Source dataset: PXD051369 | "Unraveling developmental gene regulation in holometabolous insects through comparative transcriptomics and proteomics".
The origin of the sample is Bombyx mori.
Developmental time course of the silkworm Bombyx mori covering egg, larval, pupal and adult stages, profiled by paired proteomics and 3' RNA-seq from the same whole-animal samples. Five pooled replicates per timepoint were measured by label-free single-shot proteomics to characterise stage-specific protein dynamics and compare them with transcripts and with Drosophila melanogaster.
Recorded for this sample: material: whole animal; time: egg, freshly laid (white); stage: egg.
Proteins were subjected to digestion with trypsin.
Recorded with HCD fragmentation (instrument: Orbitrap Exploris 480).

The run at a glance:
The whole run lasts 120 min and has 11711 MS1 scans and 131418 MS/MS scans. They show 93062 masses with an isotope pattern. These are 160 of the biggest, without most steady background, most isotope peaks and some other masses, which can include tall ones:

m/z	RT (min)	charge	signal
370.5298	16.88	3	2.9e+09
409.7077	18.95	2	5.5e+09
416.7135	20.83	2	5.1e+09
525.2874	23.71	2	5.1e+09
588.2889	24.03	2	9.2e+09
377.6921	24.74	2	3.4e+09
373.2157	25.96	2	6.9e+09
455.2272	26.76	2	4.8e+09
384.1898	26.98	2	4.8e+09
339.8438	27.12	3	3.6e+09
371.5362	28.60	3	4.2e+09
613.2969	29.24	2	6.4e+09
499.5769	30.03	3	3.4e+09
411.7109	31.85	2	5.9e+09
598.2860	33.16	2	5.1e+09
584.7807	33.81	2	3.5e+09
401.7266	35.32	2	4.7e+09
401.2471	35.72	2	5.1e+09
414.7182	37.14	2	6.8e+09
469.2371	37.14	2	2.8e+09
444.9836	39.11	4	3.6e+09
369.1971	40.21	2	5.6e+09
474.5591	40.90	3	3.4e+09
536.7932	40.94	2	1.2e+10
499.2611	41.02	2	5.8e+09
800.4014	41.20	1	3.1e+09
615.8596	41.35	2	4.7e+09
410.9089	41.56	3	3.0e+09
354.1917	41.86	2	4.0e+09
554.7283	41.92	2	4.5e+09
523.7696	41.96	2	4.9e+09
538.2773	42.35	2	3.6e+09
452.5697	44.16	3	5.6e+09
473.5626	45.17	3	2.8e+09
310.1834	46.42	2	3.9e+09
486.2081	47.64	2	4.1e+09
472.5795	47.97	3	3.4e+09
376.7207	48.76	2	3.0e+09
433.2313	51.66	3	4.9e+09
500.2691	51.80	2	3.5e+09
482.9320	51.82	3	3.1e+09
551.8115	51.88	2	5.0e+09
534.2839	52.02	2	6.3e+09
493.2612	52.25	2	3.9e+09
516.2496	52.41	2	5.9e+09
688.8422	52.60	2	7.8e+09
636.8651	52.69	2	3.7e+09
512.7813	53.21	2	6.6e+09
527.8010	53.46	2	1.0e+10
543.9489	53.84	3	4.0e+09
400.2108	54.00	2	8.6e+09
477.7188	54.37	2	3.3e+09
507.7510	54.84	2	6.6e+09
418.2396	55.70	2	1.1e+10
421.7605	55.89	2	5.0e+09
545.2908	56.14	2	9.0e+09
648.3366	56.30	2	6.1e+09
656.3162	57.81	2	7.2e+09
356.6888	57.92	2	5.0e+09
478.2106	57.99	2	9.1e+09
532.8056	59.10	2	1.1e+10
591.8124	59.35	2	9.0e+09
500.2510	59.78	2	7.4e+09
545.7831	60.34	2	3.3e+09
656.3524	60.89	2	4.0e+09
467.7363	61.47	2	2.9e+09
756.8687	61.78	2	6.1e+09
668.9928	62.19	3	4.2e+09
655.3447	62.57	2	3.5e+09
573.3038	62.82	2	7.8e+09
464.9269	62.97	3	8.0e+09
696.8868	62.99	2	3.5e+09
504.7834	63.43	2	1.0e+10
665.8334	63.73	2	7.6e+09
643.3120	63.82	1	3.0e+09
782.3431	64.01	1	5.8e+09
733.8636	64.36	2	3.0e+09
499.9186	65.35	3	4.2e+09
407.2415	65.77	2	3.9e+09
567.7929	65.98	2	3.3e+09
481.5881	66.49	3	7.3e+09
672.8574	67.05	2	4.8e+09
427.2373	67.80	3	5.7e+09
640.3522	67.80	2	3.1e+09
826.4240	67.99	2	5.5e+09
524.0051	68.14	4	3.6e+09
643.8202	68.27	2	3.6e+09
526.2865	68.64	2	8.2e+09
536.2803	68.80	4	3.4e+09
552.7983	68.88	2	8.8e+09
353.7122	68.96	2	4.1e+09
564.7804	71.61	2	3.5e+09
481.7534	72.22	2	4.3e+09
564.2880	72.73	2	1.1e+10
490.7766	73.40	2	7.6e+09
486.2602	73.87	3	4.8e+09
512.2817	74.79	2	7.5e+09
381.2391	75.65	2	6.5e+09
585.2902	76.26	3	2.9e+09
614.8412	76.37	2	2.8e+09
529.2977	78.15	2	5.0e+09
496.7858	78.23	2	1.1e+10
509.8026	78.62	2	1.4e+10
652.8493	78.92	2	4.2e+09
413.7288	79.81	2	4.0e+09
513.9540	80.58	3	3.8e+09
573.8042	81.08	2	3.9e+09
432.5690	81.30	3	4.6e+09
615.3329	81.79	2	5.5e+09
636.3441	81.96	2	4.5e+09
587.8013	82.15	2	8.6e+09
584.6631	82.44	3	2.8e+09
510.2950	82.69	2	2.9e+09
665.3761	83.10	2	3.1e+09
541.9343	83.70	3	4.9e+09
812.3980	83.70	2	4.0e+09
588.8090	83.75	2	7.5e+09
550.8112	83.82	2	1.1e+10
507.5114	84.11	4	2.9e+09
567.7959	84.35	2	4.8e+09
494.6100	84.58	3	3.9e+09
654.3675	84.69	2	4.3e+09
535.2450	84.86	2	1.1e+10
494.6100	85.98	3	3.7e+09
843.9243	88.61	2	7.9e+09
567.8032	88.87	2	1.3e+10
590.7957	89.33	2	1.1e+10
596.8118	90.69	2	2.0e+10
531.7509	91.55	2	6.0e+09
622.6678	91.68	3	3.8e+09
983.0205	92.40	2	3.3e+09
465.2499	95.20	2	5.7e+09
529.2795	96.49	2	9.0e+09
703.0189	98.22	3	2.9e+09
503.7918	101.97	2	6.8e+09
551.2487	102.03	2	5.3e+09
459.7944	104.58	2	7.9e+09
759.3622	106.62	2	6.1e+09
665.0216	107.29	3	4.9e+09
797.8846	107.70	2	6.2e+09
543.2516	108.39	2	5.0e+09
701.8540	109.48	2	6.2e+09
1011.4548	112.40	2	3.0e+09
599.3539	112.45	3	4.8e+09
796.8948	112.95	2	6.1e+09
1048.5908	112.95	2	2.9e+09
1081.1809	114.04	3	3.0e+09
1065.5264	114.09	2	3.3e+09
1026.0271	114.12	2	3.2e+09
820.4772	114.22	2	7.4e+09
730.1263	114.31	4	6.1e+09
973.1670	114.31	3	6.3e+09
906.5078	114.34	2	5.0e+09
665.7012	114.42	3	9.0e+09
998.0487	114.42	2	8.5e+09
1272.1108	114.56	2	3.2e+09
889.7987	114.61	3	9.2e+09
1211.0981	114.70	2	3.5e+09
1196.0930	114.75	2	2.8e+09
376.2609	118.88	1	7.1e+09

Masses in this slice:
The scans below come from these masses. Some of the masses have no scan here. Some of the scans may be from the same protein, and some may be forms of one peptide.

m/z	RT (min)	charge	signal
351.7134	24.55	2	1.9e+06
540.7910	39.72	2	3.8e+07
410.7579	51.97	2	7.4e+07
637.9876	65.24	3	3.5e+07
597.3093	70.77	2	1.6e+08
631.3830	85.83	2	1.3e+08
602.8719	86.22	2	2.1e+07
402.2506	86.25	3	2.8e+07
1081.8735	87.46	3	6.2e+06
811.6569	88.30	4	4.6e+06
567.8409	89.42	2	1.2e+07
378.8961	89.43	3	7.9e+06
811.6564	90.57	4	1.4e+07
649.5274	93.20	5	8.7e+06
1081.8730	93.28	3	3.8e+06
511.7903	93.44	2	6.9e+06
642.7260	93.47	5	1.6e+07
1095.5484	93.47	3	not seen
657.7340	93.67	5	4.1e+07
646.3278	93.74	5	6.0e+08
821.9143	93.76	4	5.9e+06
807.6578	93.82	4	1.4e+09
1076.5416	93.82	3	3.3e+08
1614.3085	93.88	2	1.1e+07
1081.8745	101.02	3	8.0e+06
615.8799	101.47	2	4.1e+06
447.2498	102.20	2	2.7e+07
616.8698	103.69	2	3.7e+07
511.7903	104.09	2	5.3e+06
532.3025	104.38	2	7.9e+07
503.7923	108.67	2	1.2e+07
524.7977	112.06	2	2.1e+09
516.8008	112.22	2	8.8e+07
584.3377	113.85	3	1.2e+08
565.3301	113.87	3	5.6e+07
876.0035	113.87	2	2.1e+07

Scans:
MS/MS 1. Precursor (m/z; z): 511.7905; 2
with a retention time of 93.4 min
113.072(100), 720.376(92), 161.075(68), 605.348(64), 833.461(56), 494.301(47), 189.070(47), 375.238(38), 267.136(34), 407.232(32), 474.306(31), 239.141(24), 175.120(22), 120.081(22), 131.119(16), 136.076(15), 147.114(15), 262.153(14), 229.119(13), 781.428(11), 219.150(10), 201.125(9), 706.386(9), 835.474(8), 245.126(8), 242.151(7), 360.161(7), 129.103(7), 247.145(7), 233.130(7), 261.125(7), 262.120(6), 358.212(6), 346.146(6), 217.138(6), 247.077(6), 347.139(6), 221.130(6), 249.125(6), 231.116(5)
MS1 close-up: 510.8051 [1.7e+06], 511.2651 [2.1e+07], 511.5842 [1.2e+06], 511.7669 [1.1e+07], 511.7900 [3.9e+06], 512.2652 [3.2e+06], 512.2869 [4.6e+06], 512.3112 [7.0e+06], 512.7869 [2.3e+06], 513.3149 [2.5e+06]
Fragment annotation: no ion series assigned
Peptide candidates: no peptide assigned

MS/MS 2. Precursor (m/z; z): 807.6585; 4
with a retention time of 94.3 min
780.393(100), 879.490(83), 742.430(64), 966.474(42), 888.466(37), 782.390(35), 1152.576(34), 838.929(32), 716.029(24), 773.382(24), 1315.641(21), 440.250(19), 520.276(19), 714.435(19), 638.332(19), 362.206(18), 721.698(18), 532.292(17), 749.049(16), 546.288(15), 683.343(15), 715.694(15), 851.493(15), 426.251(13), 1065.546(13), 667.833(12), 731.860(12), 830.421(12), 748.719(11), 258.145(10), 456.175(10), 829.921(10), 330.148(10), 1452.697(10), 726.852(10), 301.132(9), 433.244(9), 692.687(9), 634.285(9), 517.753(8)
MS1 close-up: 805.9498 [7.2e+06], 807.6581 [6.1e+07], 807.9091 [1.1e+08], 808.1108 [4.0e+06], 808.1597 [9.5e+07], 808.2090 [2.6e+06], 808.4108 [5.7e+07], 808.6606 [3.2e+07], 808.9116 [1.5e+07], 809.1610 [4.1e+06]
Fragment annotation: 258.145 y2-NH3; 301.132 int(HY); 362.206 y3; 433.244 y4; 440.250 b7 2+; 456.175 int(PDQD); 520.276 y5; 532.292 b4; 546.288 b9 2+; 634.285 int(PYSASQ); 638.332 b16 3+; 667.833 b11 2+; 683.343 y6; 692.687 b17 3+; 714.435 a6; 721.698 b18 3+; 726.852 y12 2+; 731.860 b12 2+; 742.430 b6; 773.382 b13-H2O 2+; 780.393 y7; 782.390 b13 2+; 829.921 b14-H2O 2+; 830.421 b14-NH3 2+; 838.929 b14 2+; 851.493 a7; 879.490 b7; 888.466 b15 2+; 966.474 y8; 1065.546 y9; 1152.576 y10; 1315.641 y11; 1452.697 y12
Peptide candidates:
* FRVEPLHPDQDQTLVHYSVWPYSASQK, near certain
From: Vitellogenin (VG, Q27309)

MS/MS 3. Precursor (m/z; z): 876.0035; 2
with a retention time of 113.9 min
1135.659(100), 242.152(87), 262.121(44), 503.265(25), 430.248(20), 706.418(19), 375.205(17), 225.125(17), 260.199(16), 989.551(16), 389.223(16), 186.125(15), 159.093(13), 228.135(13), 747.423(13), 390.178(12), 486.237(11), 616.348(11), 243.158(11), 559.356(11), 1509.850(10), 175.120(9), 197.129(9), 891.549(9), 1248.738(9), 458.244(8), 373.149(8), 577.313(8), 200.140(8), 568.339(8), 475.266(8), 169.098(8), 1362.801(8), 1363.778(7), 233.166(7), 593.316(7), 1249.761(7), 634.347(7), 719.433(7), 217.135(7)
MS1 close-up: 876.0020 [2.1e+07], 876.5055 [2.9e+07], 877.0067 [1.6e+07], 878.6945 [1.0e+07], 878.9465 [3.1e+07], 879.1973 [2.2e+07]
Fragment annotation: 200.140 int(NI-CO); 225.125 b2-NH3; 228.135 int(NI); 242.152 b2; 260.199 y2; 262.121 int(FN); 375.205 int(FNI); 389.223 b3; 390.178 int(QFN); 430.248 int(PFK[+57.0215]); 475.266 a4; 486.237 b4-NH3; 503.265 b4; 559.356 y5; 568.339 y9 2+; 577.313 int(PFK[+57.0215]F); 616.348 b5; 706.418 y6; 747.423 int(PFK[+57.0215]FGI); 891.549 y7; 1135.659 y9; 1248.738 y10; 1362.801 y11; 1509.850 y12
Peptide candidates:
* LQFNIPFK[+57.0215]FGIEIK, likely
From: Vitellogenin (VG, Q27309), if the peptide is right

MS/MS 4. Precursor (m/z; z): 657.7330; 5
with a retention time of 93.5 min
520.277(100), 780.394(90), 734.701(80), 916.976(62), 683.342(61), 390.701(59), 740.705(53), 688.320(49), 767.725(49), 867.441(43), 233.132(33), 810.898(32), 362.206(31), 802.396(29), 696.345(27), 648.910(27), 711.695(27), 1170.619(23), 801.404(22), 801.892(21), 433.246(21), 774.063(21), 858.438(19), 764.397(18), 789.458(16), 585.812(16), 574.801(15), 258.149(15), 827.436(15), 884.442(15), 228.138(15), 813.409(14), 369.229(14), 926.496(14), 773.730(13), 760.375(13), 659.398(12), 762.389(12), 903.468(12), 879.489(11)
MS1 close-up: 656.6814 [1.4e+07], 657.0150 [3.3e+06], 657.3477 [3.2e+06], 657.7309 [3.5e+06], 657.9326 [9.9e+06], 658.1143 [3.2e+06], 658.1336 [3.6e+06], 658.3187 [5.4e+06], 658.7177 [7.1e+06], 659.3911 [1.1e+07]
Against scan 2, this peptide measures about 57.02 Da heavier. Shared peaks include that scan's b7, y3, y4, y5, y6 and y7. Shifted by that mass, divided by the ion's charge: scan 2's b9 2+ to 574.801, b11 2+ to 696.345, b12 2+ to 760.375, b13 2+ to 810.898, b14 2+ to 867.441.
Fragment annotation: 258.149 y2-NH3; 362.206 y3; 390.701 y7 2+; 433.246 y4; 520.277 y5; 574.801 b9 2+; 683.342 y6; 696.345 b11 2+; 711.695 b17 3+; 740.705 b18 3+; 760.375 b12 2+; 762.389 y7-H2O; 773.730 b19 3+; 774.063 b19 3+ isotope; 780.394 y7; 801.892 b13-H2O 2+; 802.396 b13-H2O 2+ isotope; 810.898 b13 2+; 858.438 b14-H2O 2+; 867.441 b14 2+; 879.489 b7; 916.976 b15 2+
Peptide candidates:
* FRVEPLHPD[+57.0215]QDQTLVHYSVWPYSASQK, toss-up
* FRVEPLH[+57.0215]PDQDQTLVHYSVWPYSASQK, long shot
* FRVEPLHPDQD[+57.0215]QTLVHYSVWPYSASQK, long shot
From: Vitellogenin (VG, Q27309), if the peptide is right

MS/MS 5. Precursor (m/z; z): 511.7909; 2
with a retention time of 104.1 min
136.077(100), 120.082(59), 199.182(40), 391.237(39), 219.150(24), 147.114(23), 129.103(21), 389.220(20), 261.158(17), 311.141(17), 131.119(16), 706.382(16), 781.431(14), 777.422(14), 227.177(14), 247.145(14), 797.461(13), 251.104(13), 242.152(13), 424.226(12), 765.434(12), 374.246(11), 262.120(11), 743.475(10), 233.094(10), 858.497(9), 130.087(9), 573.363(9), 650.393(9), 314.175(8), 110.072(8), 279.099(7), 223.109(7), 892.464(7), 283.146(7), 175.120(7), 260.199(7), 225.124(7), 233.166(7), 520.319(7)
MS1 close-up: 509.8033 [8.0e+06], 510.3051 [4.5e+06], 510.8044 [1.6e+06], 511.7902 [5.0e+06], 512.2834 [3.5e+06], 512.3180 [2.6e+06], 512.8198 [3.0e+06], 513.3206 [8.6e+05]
Fragment annotation: no ion series assigned
Peptide candidates: no confident match

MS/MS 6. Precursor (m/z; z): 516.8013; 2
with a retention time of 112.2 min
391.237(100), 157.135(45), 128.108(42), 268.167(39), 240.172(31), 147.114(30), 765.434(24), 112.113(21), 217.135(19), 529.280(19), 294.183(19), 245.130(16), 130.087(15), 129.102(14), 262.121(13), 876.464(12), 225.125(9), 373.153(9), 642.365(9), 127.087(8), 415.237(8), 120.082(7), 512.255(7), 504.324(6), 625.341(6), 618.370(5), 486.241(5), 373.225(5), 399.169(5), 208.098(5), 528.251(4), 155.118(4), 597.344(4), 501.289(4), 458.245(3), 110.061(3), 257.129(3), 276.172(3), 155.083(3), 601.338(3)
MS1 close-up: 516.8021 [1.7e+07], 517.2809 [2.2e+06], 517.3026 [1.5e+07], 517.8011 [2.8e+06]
Fragment annotation: 112.113 a1; 120.082 imm F; 129.102 y1-H2O; 130.087 y1-NH3; 147.114 y1; 217.135 int(PF-CO); 240.172 a2; 245.130 int(PF); 262.121 int(FN); 268.167 b2; 276.172 y2-H2O; 294.183 y2; 373.225 y3-H2O; 391.237 y3; 415.237 b3; 501.289 a4; 504.324 y4; 512.255 b4-NH3; 529.280 b4; 601.338 y5-NH3; 618.370 y5; 625.341 b5-NH3; 642.365 b5; 765.434 y6; 876.464 y7-NH3
Peptide candidates:
* [+26.0157]-LQFNIPFK, very likely
From: Vitellogenin (VG, Q27309)

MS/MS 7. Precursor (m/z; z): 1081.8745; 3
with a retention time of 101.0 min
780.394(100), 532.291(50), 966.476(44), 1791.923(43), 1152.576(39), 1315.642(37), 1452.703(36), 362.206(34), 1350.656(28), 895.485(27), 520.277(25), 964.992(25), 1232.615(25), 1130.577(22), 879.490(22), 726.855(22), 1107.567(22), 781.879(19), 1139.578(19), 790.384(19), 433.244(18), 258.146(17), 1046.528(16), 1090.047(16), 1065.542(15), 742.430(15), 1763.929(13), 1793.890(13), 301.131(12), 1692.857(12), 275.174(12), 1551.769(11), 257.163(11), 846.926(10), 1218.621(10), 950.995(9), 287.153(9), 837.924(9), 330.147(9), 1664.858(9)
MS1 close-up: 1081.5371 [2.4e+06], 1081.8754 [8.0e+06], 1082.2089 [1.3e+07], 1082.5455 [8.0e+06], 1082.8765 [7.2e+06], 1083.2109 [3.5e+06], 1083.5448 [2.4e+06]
Fragment annotation: 257.163 y2-H2O; 258.146 y2-NH3; 275.174 y2; 287.153 b2-NH3; 301.131 int(HY); 362.206 y3; 433.244 y4; 520.277 y5; 532.291 b4; 726.855 y12 2+; 742.430 b6; 780.394 y7; 781.879 b13-NH3 2+; 790.384 b13 2+; 837.924 b14-H2O 2+; 846.926 b14 2+; 895.485 b7; 964.992 b16 2+; 966.476 y8; 1046.528 b17 2+; 1065.542 y9; 1090.047 b18 2+; 1107.567 b9; 1130.577 b19-H2O 2+; 1139.578 b19 2+; 1152.576 y10; 1232.615 b20 2+; 1315.642 y11; 1350.656 b11; 1452.703 y12; 1551.769 y13; 1664.858 y14; 1692.857 b14; 1763.929 a15; 1791.923 b15
Peptide candidates:
* FRVEPLH[+15.9949]PDQDQTLVHYSVWPYSASQK, toss-up
* FRVEPLHP[+15.9949]DQDQTLVHYSVWPYSASQK, long shot
From: Vitellogenin (VG, Q27309), if the peptide is right

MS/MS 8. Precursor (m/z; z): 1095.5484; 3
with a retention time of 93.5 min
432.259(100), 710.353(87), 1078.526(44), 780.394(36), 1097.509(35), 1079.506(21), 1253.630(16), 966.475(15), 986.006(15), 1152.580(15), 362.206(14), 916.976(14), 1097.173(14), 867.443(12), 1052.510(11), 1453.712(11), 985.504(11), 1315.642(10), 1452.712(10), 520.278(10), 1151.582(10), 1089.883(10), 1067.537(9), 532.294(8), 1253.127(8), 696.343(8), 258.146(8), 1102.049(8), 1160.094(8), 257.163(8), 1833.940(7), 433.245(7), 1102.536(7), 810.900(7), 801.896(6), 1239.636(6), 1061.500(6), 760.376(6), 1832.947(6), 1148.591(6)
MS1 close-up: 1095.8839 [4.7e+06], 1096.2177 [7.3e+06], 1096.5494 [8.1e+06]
Compared with scan 2, the neutral mass is about 57.02 Da heavier. Recurring here: scan 2's y3, y4, y5, y7, y8, y10, y11 and y12. Shifted by that mass, divided by the ion's charge: scan 2's b11 2+ to 696.343, b12 2+ to 760.376, b13 2+ to 810.900, b14 2+ to 867.443, b15 2+ to 916.976.
Fragment annotation: 257.163 y2-H2O; 258.146 y2-NH3; 362.206 y3; 433.245 y4; 520.278 y5; 532.294 b4; 696.343 b11 2+; 760.376 b12 2+; 780.394 y7; 801.896 b13-H2O 2+; 810.900 b13 2+; 867.443 b14 2+; 916.976 b15 2+; 966.475 y8; 985.504 b16 2+; 986.006 b16 2+ isotope; 1089.883 prec-NH3 3+; 1102.049 b18-NH3 2+; 1148.591 b9; 1151.582 b19-NH3 2+; 1152.580 y10; 1160.094 b19 2+; 1253.127 b20 2+; 1253.630 b20 2+ isotope; 1315.642 y11; 1452.712 y12; 1453.712 b24-NH3 2+; 1832.947 b15; 1833.940 b15 isotope
Peptide candidates:
* FRVEPLH[+57.0215]PDQDQTLVHYSVWPYSASQK, toss-up
* FRVEPLHPD[+57.0215]QDQTLVHYSVWPYSASQK, long shot
From: Vitellogenin (VG, Q27309), if the peptide is right

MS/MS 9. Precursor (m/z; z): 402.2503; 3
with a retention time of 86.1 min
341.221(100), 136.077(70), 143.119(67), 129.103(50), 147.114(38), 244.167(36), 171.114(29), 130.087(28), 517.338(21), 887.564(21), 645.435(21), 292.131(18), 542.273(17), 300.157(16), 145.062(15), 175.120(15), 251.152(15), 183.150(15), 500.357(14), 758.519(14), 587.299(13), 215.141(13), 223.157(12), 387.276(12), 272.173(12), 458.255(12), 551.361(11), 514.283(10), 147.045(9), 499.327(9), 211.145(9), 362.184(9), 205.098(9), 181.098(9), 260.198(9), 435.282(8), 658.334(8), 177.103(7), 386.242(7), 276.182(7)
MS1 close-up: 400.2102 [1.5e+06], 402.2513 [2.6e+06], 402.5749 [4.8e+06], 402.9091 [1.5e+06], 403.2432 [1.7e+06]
Fragment annotation: 129.103 y1-H2O; 130.087 y1-NH3; 147.114 y1; 177.103 a2; 205.098 b2; 260.198 y2; 300.157 int(GIE); 386.242 int(IKSG); 435.282 y8-H2O 2+; 499.327 y5-H2O; 517.338 y5; 645.435 y6; 758.519 y7; 887.564 y8
Peptide candidates:
* FGIEIKSGLIK, near certain
From: Vitellogenin (VG, Q27309)

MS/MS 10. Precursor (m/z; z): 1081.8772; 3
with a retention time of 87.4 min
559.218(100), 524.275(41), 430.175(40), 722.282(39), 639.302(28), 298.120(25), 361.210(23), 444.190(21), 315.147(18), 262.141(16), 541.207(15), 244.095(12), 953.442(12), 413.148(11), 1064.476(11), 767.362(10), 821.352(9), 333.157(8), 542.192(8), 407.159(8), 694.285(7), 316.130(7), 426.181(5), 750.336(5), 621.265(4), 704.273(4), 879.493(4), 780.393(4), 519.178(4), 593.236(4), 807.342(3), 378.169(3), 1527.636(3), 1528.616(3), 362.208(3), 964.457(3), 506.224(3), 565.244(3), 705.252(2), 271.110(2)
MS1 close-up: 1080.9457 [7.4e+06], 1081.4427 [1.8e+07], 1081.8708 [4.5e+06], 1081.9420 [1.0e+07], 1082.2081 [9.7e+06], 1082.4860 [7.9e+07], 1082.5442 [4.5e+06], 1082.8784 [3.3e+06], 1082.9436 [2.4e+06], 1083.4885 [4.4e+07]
Fragment annotation: no ion series assigned
Peptide candidates: not identified

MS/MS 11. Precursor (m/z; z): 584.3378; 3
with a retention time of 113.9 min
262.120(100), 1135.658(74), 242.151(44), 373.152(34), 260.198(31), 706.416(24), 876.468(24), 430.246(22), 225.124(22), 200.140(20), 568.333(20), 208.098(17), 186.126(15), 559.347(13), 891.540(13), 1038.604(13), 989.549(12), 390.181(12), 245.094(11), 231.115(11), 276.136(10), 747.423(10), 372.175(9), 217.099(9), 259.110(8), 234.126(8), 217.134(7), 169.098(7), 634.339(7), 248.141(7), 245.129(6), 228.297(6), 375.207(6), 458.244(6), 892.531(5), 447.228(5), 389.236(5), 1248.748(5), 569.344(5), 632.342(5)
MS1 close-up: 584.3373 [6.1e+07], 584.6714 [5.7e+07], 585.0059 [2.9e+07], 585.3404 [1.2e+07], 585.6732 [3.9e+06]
Fragment annotation: 225.124 b2-NH3; 242.151 b2; 260.198 y2; 375.207 int(FNI); 390.181 int(QFN); 430.246 int(PFK[+57.0215]); 447.228 int(FGIE); 559.347 y5; 568.333 y9 2+; 634.339 int(PFK[+57.0215]FG); 706.416 y6; 747.423 int(PFK[+57.0215]FGI); 891.540 y7; 1038.604 y8; 1135.658 y9; 1248.748 y10
Peptide candidates:
* LQFNIPFK[+57.0215]FGIEIK, very likely
From: Vitellogenin (VG, Q27309)

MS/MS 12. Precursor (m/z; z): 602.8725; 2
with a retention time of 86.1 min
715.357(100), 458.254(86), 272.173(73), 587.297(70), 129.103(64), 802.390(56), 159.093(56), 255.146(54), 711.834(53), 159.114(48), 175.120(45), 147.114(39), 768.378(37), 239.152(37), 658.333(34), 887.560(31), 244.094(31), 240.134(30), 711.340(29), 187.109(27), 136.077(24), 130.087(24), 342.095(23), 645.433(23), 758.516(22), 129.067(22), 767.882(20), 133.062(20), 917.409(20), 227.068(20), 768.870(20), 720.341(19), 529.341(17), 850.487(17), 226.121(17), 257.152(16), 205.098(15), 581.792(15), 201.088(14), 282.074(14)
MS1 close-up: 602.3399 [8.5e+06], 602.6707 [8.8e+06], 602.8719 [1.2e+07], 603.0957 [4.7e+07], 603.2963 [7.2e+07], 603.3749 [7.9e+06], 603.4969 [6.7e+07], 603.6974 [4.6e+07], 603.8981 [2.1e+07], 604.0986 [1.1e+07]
The same neutral mass as scan 9, at another charge and at about the same time. Recurring here: scan 9's b2, y1, y6, y7 and y8.
Fragment annotation: 129.103 y1-H2O; 130.087 y1-NH3; 147.114 y1; 205.098 b2; 529.341 y10 2+; 645.433 y6; 758.516 y7; 887.560 y8
Peptide candidates:
* FGIEIKSGLIK, very likely
From: Vitellogenin (VG, Q27309)
Another precursor seems to contribute: QKAEVYSHVHMELISVDQDSGAEWPR (5+), giving 175.120 y1; 272.173 y2; 458.254 y3; 587.297 y4; 658.333 y5; 715.357 y6; 802.390 y7

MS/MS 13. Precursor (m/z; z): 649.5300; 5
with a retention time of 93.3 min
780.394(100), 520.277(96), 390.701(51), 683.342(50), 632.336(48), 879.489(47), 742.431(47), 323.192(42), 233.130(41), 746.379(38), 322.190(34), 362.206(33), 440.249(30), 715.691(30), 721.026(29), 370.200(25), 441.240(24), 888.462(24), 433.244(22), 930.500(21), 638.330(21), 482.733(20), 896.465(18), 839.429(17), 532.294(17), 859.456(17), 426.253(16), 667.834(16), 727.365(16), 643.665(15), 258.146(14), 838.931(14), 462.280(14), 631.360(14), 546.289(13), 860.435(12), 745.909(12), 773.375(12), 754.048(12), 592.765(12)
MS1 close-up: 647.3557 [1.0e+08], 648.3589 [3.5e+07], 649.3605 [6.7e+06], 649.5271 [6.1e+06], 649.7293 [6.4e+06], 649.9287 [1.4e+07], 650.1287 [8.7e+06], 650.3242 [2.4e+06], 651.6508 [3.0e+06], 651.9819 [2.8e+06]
Fragment annotation: 258.146 y2-NH3; 362.206 y3; 390.701 y7 2+; 433.244 y4; 440.249 b7 2+; 482.733 y8-H2O 2+; 520.277 y5; 532.294 b4; 546.289 b9 2+; 638.330 b16 3+; 667.834 b11 2+; 683.342 y6; 742.431 b6; 773.375 b13-H2O 2+; 780.394 y7; 838.931 b14 2+; 839.429 b14 2+ isotope; 879.489 b7; 888.462 b15 2+
Peptide candidates:
* FRVEPLHPDQDQTLVHYSVW[+15.9949]PYSASQK, toss-up
* FRVEPLHPDQDQTLVH[+15.9949]YSVWPYSASQK, long shot
From: Vitellogenin (VG, Q27309), if the peptide is right

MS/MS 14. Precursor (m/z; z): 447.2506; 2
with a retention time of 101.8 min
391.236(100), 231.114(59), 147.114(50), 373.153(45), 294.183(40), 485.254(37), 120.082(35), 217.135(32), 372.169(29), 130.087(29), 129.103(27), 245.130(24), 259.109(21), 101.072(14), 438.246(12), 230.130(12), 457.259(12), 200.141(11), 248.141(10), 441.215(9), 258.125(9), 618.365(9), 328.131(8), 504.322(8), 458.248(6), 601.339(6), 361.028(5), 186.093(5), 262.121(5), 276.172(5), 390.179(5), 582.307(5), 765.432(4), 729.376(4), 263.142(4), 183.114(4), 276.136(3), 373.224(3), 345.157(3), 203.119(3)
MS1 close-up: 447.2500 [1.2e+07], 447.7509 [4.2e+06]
Relative to scan 6, this peptide measures about 139.10 Da lighter. Recurring here: scan 6's y1, y2, y3, y4, y5 and y6. Shifted by that mass: that scan's b3 to 276.136 (b2 here), b4 to 390.179 (b3 here).
Fragment annotation: 101.072 a1; 120.082 imm F; 129.103 y1-H2O; 130.087 y1-NH3; 147.114 y1; 217.135 int(PF-CO); 245.130 int(PF); 248.141 a2; 258.125 b2-H2O; 259.109 b2-NH3; 262.121 int(FN); 276.136 b2; 276.172 y2-H2O; 294.183 y2; 372.169 b3-H2O; 373.153 b3-NH3; 373.224 y3-H2O; 390.179 b3; 391.236 y3; 438.246 prec-H2O 2+; 485.254 b4-H2O; 504.322 y4; 582.307 b5-H2O; 601.339 y5-NH3; 618.365 y5; 729.376 b6-H2O; 765.432 y6
Peptide candidates:
* QFNIPFK, near certain
From: Vitellogenin (VG, Q27309)

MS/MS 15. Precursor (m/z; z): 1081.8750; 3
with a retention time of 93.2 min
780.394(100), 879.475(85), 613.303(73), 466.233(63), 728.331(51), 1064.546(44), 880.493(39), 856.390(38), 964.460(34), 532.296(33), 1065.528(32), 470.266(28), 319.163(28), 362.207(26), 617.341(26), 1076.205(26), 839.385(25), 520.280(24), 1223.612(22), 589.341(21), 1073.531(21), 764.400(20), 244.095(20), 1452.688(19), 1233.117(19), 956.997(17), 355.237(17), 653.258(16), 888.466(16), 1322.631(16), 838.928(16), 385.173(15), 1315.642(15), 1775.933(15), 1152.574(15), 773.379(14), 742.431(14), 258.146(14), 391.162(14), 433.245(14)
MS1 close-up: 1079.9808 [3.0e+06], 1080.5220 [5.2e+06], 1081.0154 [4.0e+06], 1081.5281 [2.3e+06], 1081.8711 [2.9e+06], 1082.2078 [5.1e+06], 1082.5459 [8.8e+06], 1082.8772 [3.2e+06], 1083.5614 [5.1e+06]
Fragment annotation: 244.095 int(DQ); 258.146 y2-NH3; 362.207 y3; 433.245 y4; 520.280 y5; 532.296 b4; 742.431 b6; 773.379 b13-H2O 2+; 780.394 y7; 838.928 b14 2+; 888.466 b15 2+; 1076.205 prec-NH3 3+; 1152.574 y10; 1223.612 b20-H2O 2+; 1315.642 y11; 1775.933 b15
Peptide candidates:
* FRVEPLHPDQDQTLVH[+15.9949]YSVWPYSASQK, long shot
From: Vitellogenin (VG, Q27309), if the peptide is right

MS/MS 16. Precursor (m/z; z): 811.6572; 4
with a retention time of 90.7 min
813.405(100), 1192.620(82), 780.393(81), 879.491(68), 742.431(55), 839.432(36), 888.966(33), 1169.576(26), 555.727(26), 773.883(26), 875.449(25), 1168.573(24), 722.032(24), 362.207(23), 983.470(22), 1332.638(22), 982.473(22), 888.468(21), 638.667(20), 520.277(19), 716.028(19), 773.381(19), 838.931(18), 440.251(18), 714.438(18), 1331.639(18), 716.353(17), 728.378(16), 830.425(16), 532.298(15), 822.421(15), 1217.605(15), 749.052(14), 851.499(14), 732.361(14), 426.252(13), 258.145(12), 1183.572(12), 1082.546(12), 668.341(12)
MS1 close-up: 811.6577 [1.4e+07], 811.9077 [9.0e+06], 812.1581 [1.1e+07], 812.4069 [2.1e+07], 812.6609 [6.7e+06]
Fragment annotation: 258.145 y2-NH3; 362.207 y3; 440.251 b7 2+; 520.277 y5; 532.298 b4; 714.438 a6; 742.431 b6; 773.381 b13-H2O 2+; 773.883 b13-H2O 2+ isotope; 780.393 y7; 830.425 b14-NH3 2+; 838.931 b14 2+; 851.499 a7; 879.491 b7; 888.468 b15 2+; 888.966 b15 2+ isotope; 982.473 y8; 983.470 y8 isotope; 1168.573 y10; 1169.576 y10 isotope; 1331.639 y11; 1332.638 y11 isotope
Peptide candidates:
* FRVEPLHPDQDQTLVHYSVW[+15.9949]PYSASQK, toss-up
From: Vitellogenin (VG, Q27309), if the peptide is right

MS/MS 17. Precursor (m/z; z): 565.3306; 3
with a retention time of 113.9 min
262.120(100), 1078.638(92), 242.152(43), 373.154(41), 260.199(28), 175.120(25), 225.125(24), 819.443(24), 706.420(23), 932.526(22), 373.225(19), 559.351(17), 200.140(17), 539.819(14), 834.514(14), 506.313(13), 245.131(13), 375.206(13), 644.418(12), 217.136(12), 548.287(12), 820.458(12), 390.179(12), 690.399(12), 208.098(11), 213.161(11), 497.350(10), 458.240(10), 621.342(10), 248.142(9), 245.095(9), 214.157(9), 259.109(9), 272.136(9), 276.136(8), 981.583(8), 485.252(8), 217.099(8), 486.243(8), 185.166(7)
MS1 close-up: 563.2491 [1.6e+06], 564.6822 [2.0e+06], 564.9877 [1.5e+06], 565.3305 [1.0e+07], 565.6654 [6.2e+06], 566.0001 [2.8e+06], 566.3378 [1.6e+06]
Against scan 11, the neutral mass is about 57.02 Da lighter. Recurring here: scan 11's b2, y2, y5 and y6. Moved by the same mass, divided by the ion's charge: scan 11's y7 to 834.514, y8 to 981.583, y9 to 1078.638, y9 2+ to 539.819.
Fragment annotation: 214.157 a2; 225.125 b2-NH3; 242.152 b2; 260.199 y2; 373.225 int(PFK); 375.206 int(FNI); 390.179 int(QFN); 485.252 b4-H2O; 486.243 b4-NH3; 539.819 y9 2+; 559.351 y5; 690.399 int(PFKFGI); 706.420 y6; 834.514 y7; 981.583 y8; 1078.638 y9
Peptide candidates:
* LQFNIPFKFGIEIK, near certain
From: Vitellogenin (VG, Q27309)

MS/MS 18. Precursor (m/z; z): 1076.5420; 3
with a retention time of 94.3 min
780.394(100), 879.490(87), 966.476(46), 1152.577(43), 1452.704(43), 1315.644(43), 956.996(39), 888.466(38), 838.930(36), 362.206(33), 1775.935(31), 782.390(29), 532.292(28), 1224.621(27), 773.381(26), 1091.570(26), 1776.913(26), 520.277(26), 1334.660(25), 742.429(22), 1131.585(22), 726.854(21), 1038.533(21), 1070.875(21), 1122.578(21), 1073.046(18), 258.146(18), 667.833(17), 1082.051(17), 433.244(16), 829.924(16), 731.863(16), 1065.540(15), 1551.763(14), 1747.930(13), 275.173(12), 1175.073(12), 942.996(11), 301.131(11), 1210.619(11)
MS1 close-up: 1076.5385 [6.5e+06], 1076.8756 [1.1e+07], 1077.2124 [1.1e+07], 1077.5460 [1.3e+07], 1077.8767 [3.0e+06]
The same neutral mass as scan 2, in a different charge state and at about the same time. Recurring here: scan 2's y5, y7, y8, y9, y10, y11, y12 and y12 2+.
Fragment annotation: 258.146 y2-NH3; 275.173 y2; 301.131 int(HY); 362.206 y3; 433.244 y4; 520.277 y5; 532.292 b4; 667.833 b11 2+; 726.854 y12 2+; 731.863 b12 2+; 742.429 b6; 773.381 b13-H2O 2+; 780.394 y7; 782.390 b13 2+; 829.924 b14-H2O 2+; 838.930 b14 2+; 879.490 b7; 888.466 b15 2+; 956.996 b16 2+; 966.476 y8; 1038.533 b17 2+; 1065.540 y9; 1070.875 prec-NH3 3+; 1073.046 b18-H2O 2+; 1082.051 b18 2+; 1091.570 b9; 1122.578 b19-H2O 2+; 1131.585 b19 2+; 1152.577 y10; 1175.073 y20 2+; 1224.621 b20 2+; 1315.644 y11; 1334.660 b11; 1452.704 y12; 1551.763 y13; 1747.930 a15; 1775.935 b15
Peptide candidates:
* FRVEPLHPDQDQTLVHYSVWPYSASQK, near certain
From: Vitellogenin (VG, Q27309)

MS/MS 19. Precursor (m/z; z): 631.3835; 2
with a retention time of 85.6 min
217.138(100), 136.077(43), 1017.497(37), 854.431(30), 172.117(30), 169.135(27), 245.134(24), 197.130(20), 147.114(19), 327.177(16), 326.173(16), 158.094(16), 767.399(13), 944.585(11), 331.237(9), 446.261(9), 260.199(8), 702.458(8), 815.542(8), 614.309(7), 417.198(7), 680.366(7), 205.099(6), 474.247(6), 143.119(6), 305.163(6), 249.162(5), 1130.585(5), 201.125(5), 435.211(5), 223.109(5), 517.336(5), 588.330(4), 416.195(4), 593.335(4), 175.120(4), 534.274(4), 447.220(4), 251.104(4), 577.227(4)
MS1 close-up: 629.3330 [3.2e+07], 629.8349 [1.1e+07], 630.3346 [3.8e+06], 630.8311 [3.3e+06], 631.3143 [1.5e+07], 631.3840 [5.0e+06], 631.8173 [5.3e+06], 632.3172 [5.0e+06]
Fragment annotation: 147.114 y1; 205.099 b2; 260.199 y2; 517.336 y5; 702.458 y6; 815.542 y7; 944.585 y8
Peptide candidates:
* FGIEIK[+57.0215]SGLIK, toss-up
From: Vitellogenin (VG, Q27309), if the peptide is right

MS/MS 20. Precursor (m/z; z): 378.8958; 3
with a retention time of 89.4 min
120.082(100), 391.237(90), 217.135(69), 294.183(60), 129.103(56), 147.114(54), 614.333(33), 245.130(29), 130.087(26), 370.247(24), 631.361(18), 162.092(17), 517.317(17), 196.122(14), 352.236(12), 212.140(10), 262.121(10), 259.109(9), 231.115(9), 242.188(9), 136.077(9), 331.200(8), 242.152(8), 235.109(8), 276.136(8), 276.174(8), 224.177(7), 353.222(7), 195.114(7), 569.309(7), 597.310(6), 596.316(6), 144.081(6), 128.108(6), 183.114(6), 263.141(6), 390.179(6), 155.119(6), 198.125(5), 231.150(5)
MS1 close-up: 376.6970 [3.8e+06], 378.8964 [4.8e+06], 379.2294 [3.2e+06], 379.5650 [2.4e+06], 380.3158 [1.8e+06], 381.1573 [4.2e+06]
Against scan 14, the neutral mass is about 241.18 Da heavier. Shared peaks include scan 14's y1, y2 and y3. Shifted by that mass: that scan's b2 to 517.317 (b4 here), b3 to 631.361 (b5 here).
Fragment annotation: 120.082 imm F; 129.103 y1-H2O; 130.087 y1-NH3; 147.114 y1; 196.122 y3 2+; 217.135 int(PF-CO); 224.177 b2-H2O; 242.152 int(LQ); 242.188 b2; 245.130 int(PF); 262.121 int(FN); 276.136 int(QF); 276.174 y2-H2O; 294.183 y2; 352.236 b3-H2O; 353.222 b3-NH3; 370.247 b3; 390.179 int(QFN); 391.237 y3; 517.317 b4; 614.333 b5-NH3; 631.361 b5
Peptide candidates:
* KLQFNIPFK, near certain
From: Vitellogenin (VG, Q27309)

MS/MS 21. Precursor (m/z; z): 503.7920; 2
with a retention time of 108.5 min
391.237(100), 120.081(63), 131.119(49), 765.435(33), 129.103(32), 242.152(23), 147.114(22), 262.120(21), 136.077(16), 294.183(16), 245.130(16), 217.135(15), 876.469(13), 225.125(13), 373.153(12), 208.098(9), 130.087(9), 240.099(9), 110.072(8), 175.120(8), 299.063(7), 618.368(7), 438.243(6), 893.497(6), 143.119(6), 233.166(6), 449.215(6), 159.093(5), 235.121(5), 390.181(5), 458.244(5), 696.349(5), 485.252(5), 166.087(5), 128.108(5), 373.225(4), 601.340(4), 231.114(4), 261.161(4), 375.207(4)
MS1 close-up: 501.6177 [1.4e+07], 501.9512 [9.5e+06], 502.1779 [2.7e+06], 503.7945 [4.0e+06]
Relative to scan 6, this peptide measures about 26.02 Da lighter. Shared peaks include that scan's y1, y2, y3, y5 and y6. Shifted by that mass: scan 6's b2 to 242.152.
Fragment annotation: 120.081 imm F; 129.103 y1-H2O; 130.087 y1-NH3; 147.114 y1; 217.135 int(PF-CO); 225.125 b2-NH3; 242.152 b2; 245.130 int(PF); 262.120 int(FN); 294.183 y2; 373.225 y3-H2O; 375.207 int(FNI); 390.181 int(QFN); 391.237 y3; 485.252 b4-H2O; 601.340 y5-NH3; 618.368 y5; 765.435 y6; 876.469 y7-NH3; 893.497 y7
Peptide candidates:
* LQFNIPFK, near certain
From: Vitellogenin (VG, Q27309)

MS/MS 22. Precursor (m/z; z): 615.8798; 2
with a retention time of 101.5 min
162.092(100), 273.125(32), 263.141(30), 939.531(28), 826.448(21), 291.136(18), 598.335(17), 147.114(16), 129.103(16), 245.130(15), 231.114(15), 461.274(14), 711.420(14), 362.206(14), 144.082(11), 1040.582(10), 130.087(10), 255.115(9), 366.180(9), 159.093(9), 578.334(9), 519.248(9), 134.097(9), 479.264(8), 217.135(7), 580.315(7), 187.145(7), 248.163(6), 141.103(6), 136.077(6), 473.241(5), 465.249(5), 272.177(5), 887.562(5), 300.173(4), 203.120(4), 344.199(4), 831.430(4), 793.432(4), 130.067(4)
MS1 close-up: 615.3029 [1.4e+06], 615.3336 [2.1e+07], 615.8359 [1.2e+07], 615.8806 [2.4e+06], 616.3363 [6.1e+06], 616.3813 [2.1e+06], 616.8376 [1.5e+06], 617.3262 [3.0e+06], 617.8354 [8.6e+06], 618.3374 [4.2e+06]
Fragment annotation: 129.103 y1-H2O; 130.087 y1-NH3; 147.114 y1; 203.120 a2; 231.114 b2; 344.199 b3; 473.241 b4; 887.562 y8
Peptide candidates:
* [+26.0157]-FGIEIKSGLIK, long shot
From: Vitellogenin (VG, Q27309), if the peptide is right

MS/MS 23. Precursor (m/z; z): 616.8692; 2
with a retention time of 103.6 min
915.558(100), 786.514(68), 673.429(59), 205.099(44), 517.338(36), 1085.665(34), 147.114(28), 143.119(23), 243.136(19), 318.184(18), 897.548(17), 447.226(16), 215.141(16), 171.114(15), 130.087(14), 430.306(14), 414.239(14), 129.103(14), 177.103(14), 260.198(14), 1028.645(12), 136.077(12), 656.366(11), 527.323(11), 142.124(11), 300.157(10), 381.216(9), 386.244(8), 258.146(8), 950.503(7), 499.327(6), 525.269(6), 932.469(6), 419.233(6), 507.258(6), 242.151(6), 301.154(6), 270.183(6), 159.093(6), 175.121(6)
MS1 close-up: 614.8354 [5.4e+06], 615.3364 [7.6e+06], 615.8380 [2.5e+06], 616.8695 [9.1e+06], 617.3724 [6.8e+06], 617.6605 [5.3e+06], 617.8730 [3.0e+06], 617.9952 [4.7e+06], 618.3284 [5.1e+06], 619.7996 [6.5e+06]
Against scan 12, the neutral mass is about 27.99 Da heavier. Shared peaks include scan 12's b2 and y1. Shifted by that mass: that scan's y6 to 673.429, y7 to 786.514, y8 to 915.558.
Fragment annotation: 129.103 y1-H2O; 130.087 y1-NH3; 143.119 int(GI-CO); 147.114 y1; 171.114 int(GI); 177.103 a2; 205.099 b2; 215.141 int(IE-CO); 243.136 int(IE); 258.146 int(SGL); 260.198 y2; 270.183 int(IK[+27.9949]); 300.157 int(GIE); 301.154 int(K[+27.9949]SG); 318.184 b3; 414.239 int(IK[+27.9949]SG); 419.233 a4; 430.306 y4; 447.226 b4; 499.327 y5-H2O; 517.338 y5; 673.429 y6; 786.514 y7; 897.548 y8-H2O; 915.558 y8; 1028.645 y9; 1085.665 y10
Peptide candidates:
* FGIEIK[+27.9949]SGLIK, very likely
From: Vitellogenin (VG, Q27309)

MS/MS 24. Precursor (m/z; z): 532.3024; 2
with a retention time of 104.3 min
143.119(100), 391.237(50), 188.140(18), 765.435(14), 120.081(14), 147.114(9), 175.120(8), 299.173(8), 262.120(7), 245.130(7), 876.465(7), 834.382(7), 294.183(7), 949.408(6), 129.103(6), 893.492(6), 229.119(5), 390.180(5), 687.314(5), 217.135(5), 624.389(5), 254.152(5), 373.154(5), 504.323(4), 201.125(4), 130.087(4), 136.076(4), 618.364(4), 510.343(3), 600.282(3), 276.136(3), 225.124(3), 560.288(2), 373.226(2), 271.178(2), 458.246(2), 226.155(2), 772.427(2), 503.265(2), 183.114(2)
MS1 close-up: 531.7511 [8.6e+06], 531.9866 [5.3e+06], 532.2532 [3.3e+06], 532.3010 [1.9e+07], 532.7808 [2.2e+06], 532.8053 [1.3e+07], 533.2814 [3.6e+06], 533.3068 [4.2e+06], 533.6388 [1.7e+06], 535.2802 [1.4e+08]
Relative to scan 21, this peptide measures about 57.02 Da heavier. The peaks in common include scan 21's y1, y2, y3, y5, y6 and y7. Moved by the same mass: that scan's b2 to 299.173.
Fragment annotation: 120.081 imm F; 129.103 y1-H2O; 130.087 y1-NH3; 143.119 a1; 147.114 y1; 217.135 int(PF-CO); 245.130 int(PF); 262.120 int(FN); 271.178 a2; 276.136 int(QF); 294.183 y2; 299.173 b2; 373.226 y3-H2O; 390.180 int(QFN); 391.237 y3; 503.265 int(QFNI); 504.323 y4; 560.288 b4; 618.364 y5; 765.435 y6; 876.465 y7-NH3; 893.492 y7
Peptide candidates:
* [+57.0215]-LQFNIPFK, very likely
From: Vitellogenin (VG, Q27309)

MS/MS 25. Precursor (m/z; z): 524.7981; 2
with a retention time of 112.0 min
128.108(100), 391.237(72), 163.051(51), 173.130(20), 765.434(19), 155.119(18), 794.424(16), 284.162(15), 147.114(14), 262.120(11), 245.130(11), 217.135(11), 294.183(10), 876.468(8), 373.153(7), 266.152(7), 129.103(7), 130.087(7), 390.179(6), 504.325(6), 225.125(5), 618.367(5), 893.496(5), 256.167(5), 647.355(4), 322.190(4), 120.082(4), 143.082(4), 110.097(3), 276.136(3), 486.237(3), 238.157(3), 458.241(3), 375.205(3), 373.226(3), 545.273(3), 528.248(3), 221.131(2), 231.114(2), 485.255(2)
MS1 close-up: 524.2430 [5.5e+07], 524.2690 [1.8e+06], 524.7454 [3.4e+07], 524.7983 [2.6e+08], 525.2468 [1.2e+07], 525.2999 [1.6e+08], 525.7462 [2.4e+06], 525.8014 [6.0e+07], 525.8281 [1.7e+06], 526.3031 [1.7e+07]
Relative to scan 24, this peptide measures about 15.01 Da lighter. Recurring here: that scan's y1, y2, y3, y4, y5, y6 and y7. Moved by the same mass: that scan's b2 to 284.162, b4 to 545.273.
Fragment annotation: 120.082 imm F; 128.108 a1; 129.103 y1-H2O; 130.087 y1-NH3; 147.114 y1; 217.135 int(PF-CO); 245.130 int(PF); 256.167 a2; 262.120 int(FN); 266.152 b2-H2O; 276.136 int(QF); 284.162 b2; 294.183 y2; 373.226 y3-H2O; 375.205 int(FNI); 390.179 int(QFN); 391.237 y3; 504.325 y4; 528.248 b4-NH3; 545.273 b4; 618.367 y5; 765.434 y6; 876.468 y7-NH3; 893.496 y7
Peptide candidates:
* [+42.0106]-LQFNIPFK, very likely
From: Vitellogenin (VG, Q27309)

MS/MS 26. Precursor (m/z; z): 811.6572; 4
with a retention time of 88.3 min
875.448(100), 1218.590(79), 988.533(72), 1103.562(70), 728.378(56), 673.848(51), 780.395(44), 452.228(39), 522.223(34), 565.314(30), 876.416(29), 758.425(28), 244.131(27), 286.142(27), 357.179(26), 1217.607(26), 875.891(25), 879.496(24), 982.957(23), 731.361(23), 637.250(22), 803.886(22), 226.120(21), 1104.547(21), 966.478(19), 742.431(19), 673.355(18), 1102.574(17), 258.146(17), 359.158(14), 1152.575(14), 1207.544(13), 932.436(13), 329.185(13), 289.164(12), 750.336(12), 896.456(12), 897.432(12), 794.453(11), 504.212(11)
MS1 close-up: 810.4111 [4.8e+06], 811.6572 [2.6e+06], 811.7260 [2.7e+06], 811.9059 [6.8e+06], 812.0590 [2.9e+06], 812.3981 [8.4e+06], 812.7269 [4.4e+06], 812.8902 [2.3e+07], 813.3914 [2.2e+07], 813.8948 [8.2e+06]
Fragment annotation: 258.146 y2-NH3; 742.431 b6; 780.395 y7; 879.496 b7; 896.456 b15 2+; 966.478 y8; 1152.575 y10; 1217.607 b10-H2O; 1218.590 b10-NH3
Peptide candidates:
* FRVEPLHP[+15.9949]DQDQTLVHYSVWPYSASQK, long shot
* FRVEPLHPDQDQTLVH[+15.9949]YSVWPYSASQK, long shot
From: Vitellogenin (VG, Q27309), if the peptide is right

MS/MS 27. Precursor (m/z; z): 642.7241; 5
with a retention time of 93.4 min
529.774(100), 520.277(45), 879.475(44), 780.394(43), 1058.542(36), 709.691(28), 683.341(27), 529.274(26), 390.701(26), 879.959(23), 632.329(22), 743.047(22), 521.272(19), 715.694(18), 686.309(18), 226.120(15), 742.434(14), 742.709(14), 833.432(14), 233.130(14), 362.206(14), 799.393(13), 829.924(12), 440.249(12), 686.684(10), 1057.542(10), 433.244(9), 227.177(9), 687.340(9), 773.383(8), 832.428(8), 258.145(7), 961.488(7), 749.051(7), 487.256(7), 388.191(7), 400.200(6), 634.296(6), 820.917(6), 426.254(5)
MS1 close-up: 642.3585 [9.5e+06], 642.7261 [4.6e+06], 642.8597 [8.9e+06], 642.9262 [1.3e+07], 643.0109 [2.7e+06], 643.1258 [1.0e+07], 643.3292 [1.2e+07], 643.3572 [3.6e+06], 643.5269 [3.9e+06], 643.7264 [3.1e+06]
Fragment annotation: 258.145 y2-NH3; 362.206 y3; 390.701 y7 2+; 400.200 int(VHY); 433.244 y4; 440.249 b7 2+; 520.277 y5; 632.329 b16 3+; 683.341 y6; 686.684 b17 3+; 715.694 b18 3+; 742.434 b6; 773.383 b13 2+; 780.394 y7; 820.917 b14-H2O 2+; 829.924 b14 2+
Peptide candidates:
* FRVEPLHPDQD[-18.0106]QTLVHYSVWPYSASQK, long shot
* FRVEPLHPD[-18.0106]QDQTLVHYSVWPYSASQK, long shot
* FRVEPLHPDQDQT[-18.0106]LVHYSVWPYSASQK, long shot
From: Vitellogenin (VG, Q27309), if the peptide is right

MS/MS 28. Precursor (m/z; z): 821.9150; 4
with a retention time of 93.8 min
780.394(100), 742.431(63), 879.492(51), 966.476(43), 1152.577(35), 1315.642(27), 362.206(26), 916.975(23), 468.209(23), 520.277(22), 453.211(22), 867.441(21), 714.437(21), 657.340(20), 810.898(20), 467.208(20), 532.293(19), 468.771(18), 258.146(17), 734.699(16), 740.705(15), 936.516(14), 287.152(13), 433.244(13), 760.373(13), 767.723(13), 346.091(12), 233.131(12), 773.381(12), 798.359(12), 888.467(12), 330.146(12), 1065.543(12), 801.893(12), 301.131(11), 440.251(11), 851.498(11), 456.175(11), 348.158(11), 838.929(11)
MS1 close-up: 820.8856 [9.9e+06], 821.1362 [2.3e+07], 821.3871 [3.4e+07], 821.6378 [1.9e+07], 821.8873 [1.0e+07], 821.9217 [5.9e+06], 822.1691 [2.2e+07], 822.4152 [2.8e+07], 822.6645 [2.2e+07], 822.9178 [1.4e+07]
Fragment annotation: 258.146 y2-NH3; 287.152 b2-NH3; 301.131 int(HY); 330.146 int(PYS-H2O); 348.158 int(PYS); 362.206 y3; 433.244 y4; 440.251 b7 2+; 520.277 y5; 532.293 b4; 657.340 b16 3+; 714.437 a6; 740.705 b18 3+; 742.431 b6; 760.373 b12 2+; 780.394 y7; 801.893 b13-H2O 2+; 810.898 b13 2+; 851.498 a7; 867.441 b14 2+; 879.492 b7; 916.975 b15 2+; 966.476 y8; 1065.543 y9; 1152.577 y10; 1315.642 y11
Peptide candidates:
* FRVEPLHPDQD[+57.0215]QTLVHYSVWPYSASQK, long shot
* FRVEPLHPD[+57.0215]QDQTLVHYSVWPYSASQK, long shot
From: Vitellogenin (VG, Q27309), if the peptide is right

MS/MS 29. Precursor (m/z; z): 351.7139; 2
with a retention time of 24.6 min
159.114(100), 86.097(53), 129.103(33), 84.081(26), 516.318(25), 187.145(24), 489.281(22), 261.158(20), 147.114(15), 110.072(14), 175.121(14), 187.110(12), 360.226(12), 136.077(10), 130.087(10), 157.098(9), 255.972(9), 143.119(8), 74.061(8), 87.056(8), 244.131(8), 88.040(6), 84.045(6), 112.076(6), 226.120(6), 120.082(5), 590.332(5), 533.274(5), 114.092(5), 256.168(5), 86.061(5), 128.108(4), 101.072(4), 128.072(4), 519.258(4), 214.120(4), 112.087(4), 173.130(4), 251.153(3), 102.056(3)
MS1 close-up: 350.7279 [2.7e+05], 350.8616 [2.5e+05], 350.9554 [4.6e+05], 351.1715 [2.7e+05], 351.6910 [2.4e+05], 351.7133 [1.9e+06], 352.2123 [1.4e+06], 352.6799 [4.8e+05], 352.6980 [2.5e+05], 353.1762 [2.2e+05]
Fragment annotation: 84.081 imm K-NH3; 87.056 imm N; 129.103 y1-H2O; 130.087 y1-NH3; 147.114 y1; 159.114 a2; 187.110 b2; 226.120 b3-H2O; 244.131 b3; 256.168 int(VGV); 261.158 y2; 360.226 y3; 516.318 y5
Peptide candidates:
* SVGVVNK, near certain
From: Vitellogenin (VG, Q27309)

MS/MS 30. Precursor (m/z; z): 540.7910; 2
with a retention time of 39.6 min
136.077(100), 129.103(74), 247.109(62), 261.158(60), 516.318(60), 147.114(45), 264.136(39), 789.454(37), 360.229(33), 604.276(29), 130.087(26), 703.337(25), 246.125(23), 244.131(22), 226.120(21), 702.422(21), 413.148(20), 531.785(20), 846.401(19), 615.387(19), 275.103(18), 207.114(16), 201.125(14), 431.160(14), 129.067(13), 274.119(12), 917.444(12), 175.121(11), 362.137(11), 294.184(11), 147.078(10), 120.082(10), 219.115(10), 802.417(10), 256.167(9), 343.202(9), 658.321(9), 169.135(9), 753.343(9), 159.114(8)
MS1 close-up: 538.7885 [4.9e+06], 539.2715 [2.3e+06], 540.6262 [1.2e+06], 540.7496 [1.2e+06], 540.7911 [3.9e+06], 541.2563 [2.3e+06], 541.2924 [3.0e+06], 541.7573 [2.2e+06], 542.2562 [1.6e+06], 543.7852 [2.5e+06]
Relative to scan 29, this peptide measures about 378.15 Da heavier. Recurring here: that scan's y1, y2, y3 and y5.
Fragment annotation: 129.103 y1-H2O; 130.087 y1-NH3; 136.077 imm Y; 147.114 y1; 244.131 y2-NH3; 256.167 int(VGV); 261.158 y2; 264.136 a2; 274.119 b2-H2O; 275.103 b2-NH3; 343.202 y3-NH3; 360.229 y3; 362.137 b3-NH3; 516.318 y5; 531.785 prec-H2O 2+; 604.276 b6-H2O; 615.387 y6; 702.422 y7; 789.454 y8; 802.417 b8-H2O; 917.444 b9-NH3
Peptide candidates:
* QYSSVGVVNK, near certain
From: Vitellogenin (VG, Q27309)

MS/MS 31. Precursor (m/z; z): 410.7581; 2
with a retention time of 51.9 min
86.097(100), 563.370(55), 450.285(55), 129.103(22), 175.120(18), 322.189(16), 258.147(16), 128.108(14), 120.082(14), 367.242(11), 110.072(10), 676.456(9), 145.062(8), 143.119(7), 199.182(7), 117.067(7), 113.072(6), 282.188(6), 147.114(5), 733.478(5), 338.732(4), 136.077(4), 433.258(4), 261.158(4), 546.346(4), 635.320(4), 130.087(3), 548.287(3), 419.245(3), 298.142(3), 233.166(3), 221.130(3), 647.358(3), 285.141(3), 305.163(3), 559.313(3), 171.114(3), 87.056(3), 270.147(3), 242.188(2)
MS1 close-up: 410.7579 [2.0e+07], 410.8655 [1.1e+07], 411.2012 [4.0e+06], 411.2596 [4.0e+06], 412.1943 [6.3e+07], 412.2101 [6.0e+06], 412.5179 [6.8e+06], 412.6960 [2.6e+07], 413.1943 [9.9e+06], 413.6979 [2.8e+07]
Fragment annotation: 86.097 imm L/I; 117.067 a2; 120.082 imm F; 143.119 int(GL-CO); 145.062 b2; 171.114 int(GL); 175.120 y1; 242.188 int(IK); 258.147 b3; 282.188 y4 2+; 305.163 y2-NH3; 322.189 y2; 338.732 y5 2+; 367.242 y6 2+; 433.258 y3-NH3; 450.285 y3; 546.346 y4-NH3; 563.370 y4; 676.456 y5; 733.478 y6
Peptide candidates:
* SGLIKFR, near certain
From: Vitellogenin (VG, Q27309)

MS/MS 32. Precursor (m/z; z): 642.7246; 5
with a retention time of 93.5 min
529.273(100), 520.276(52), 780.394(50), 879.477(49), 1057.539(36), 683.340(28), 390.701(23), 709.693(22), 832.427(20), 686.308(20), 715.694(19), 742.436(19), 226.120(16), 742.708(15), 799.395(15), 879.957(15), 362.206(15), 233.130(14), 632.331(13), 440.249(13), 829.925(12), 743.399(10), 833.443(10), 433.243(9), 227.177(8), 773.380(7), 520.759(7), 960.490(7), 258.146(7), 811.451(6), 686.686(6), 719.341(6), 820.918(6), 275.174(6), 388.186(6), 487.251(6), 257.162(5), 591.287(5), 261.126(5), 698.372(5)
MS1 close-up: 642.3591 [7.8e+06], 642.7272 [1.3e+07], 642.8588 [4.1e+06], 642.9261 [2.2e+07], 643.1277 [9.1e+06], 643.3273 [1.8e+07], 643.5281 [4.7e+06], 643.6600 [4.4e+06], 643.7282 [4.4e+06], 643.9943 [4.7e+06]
Fragment annotation: 233.130 int(PY-CO); 257.162 y2-H2O; 258.146 y2-NH3; 261.126 int(PY); 275.174 y2; 362.206 y3; 390.701 y7 2+; 433.243 y4; 440.249 b7 2+; 520.276 y5; 632.331 b16 3+; 683.340 y6; 686.686 b17 3+; 715.694 b18 3+; 742.436 b6; 773.380 b13 2+; 780.394 y7; 820.918 b14-H2O 2+; 829.925 b14 2+
Peptide candidates:
* FRVEPLHPDQD[-18.0106]QTLVHYSVWPYSASQK, long shot
* FRVEPLHPD[-18.0106]QDQTLVHYSVWPYSASQK, long shot
* FRVEPLHPDQDQT[-18.0106]LVHYSVWPYSASQK, long shot
From: Vitellogenin (VG, Q27309)

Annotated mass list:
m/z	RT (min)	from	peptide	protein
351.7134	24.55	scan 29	SVGVVNK	VG
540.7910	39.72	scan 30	QYSSVGVVNK	VG
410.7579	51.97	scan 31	SGLIKFR	VG
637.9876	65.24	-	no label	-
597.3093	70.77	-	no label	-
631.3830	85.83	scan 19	FGIEIK[+57.0215]SGLIK (only a guess)	VG, if the peptide is right
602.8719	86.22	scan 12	FGIEIKSGLIK	VG
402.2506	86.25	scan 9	FGIEIKSGLIK	VG
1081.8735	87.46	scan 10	no label	-
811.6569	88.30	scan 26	FRVEPLHP[+15.9949]DQDQTLVHYSVWPYSASQK (only a guess)	VG, if the peptide is right
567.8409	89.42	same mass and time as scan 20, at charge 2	KLQFNIPFK	VG
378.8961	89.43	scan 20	KLQFNIPFK	VG
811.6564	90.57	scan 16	FRVEPLHPDQDQTLVHYSVW[+15.9949]PYSASQK (only a guess)	VG, if the peptide is right
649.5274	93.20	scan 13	FRVEPLHPDQDQTLVHYSVW[+15.9949]PYSASQK (only a guess)	VG, if the peptide is right
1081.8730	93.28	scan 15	FRVEPLHPDQDQTLVH[+15.9949]YSVWPYSASQK (only a guess)	VG, if the peptide is right
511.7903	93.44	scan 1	no label	-
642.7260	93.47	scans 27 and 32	FRVEPLHPDQD[-18.0106]QTLVHYSVWPYSASQK (site uncertain)	VG
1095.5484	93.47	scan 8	FRVEPLH[+57.0215]PDQDQTLVHYSVWPYSASQK (uncertain)	VG, if the peptide is right
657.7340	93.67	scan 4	FRVEPLHPD[+57.0215]QDQTLVHYSVWPYSASQK (uncertain)	VG, if the peptide is right
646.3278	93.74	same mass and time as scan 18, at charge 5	FRVEPLHPDQDQTLVHYSVWPYSASQK	VG
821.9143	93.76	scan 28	FRVEPLHPDQD[+57.0215]QTLVHYSVWPYSASQK (only a guess)	VG, if the peptide is right
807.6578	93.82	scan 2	FRVEPLHPDQDQTLVHYSVWPYSASQK	VG
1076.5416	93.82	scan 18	FRVEPLHPDQDQTLVHYSVWPYSASQK	VG
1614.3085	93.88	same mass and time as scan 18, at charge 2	FRVEPLHPDQDQTLVHYSVWPYSASQK	VG
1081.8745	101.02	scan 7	FRVEPLH[+15.9949]PDQDQTLVHYSVWPYSASQK (only a guess)	VG, if the peptide is right
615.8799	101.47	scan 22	[+26.0157]-FGIEIKSGLIK (only a guess)	VG, if the peptide is right
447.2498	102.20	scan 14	QFNIPFK	VG
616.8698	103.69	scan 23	FGIEIK[+27.9949]SGLIK	VG
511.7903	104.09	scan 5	no label	-
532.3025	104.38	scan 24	[+57.0215]-LQFNIPFK	VG
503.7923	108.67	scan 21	LQFNIPFK	VG
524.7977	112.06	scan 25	[+42.0106]-LQFNIPFK	VG
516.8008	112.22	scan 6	[+26.0157]-LQFNIPFK	VG
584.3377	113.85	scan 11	LQFNIPFK[+57.0215]FGIEIK	VG
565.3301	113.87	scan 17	LQFNIPFKFGIEIK	VG
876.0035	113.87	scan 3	LQFNIPFK[+57.0215]FGIEIK (uncertain)	VG, if the peptide is right

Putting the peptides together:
- Scans 2, 6, 9, 11, 12, 14, 17, 18, 20, 21, 23, 24, 25, 29, 30, 31 and 32: 9 peptides of Vitellogenin (VG, Q27309). These scans cover residues 1002-1057 of its 1782 residues. Scans 3, 4, 7, 8, 13, 15, 16, 19, 22, 26, 27 and 28 may belong here too.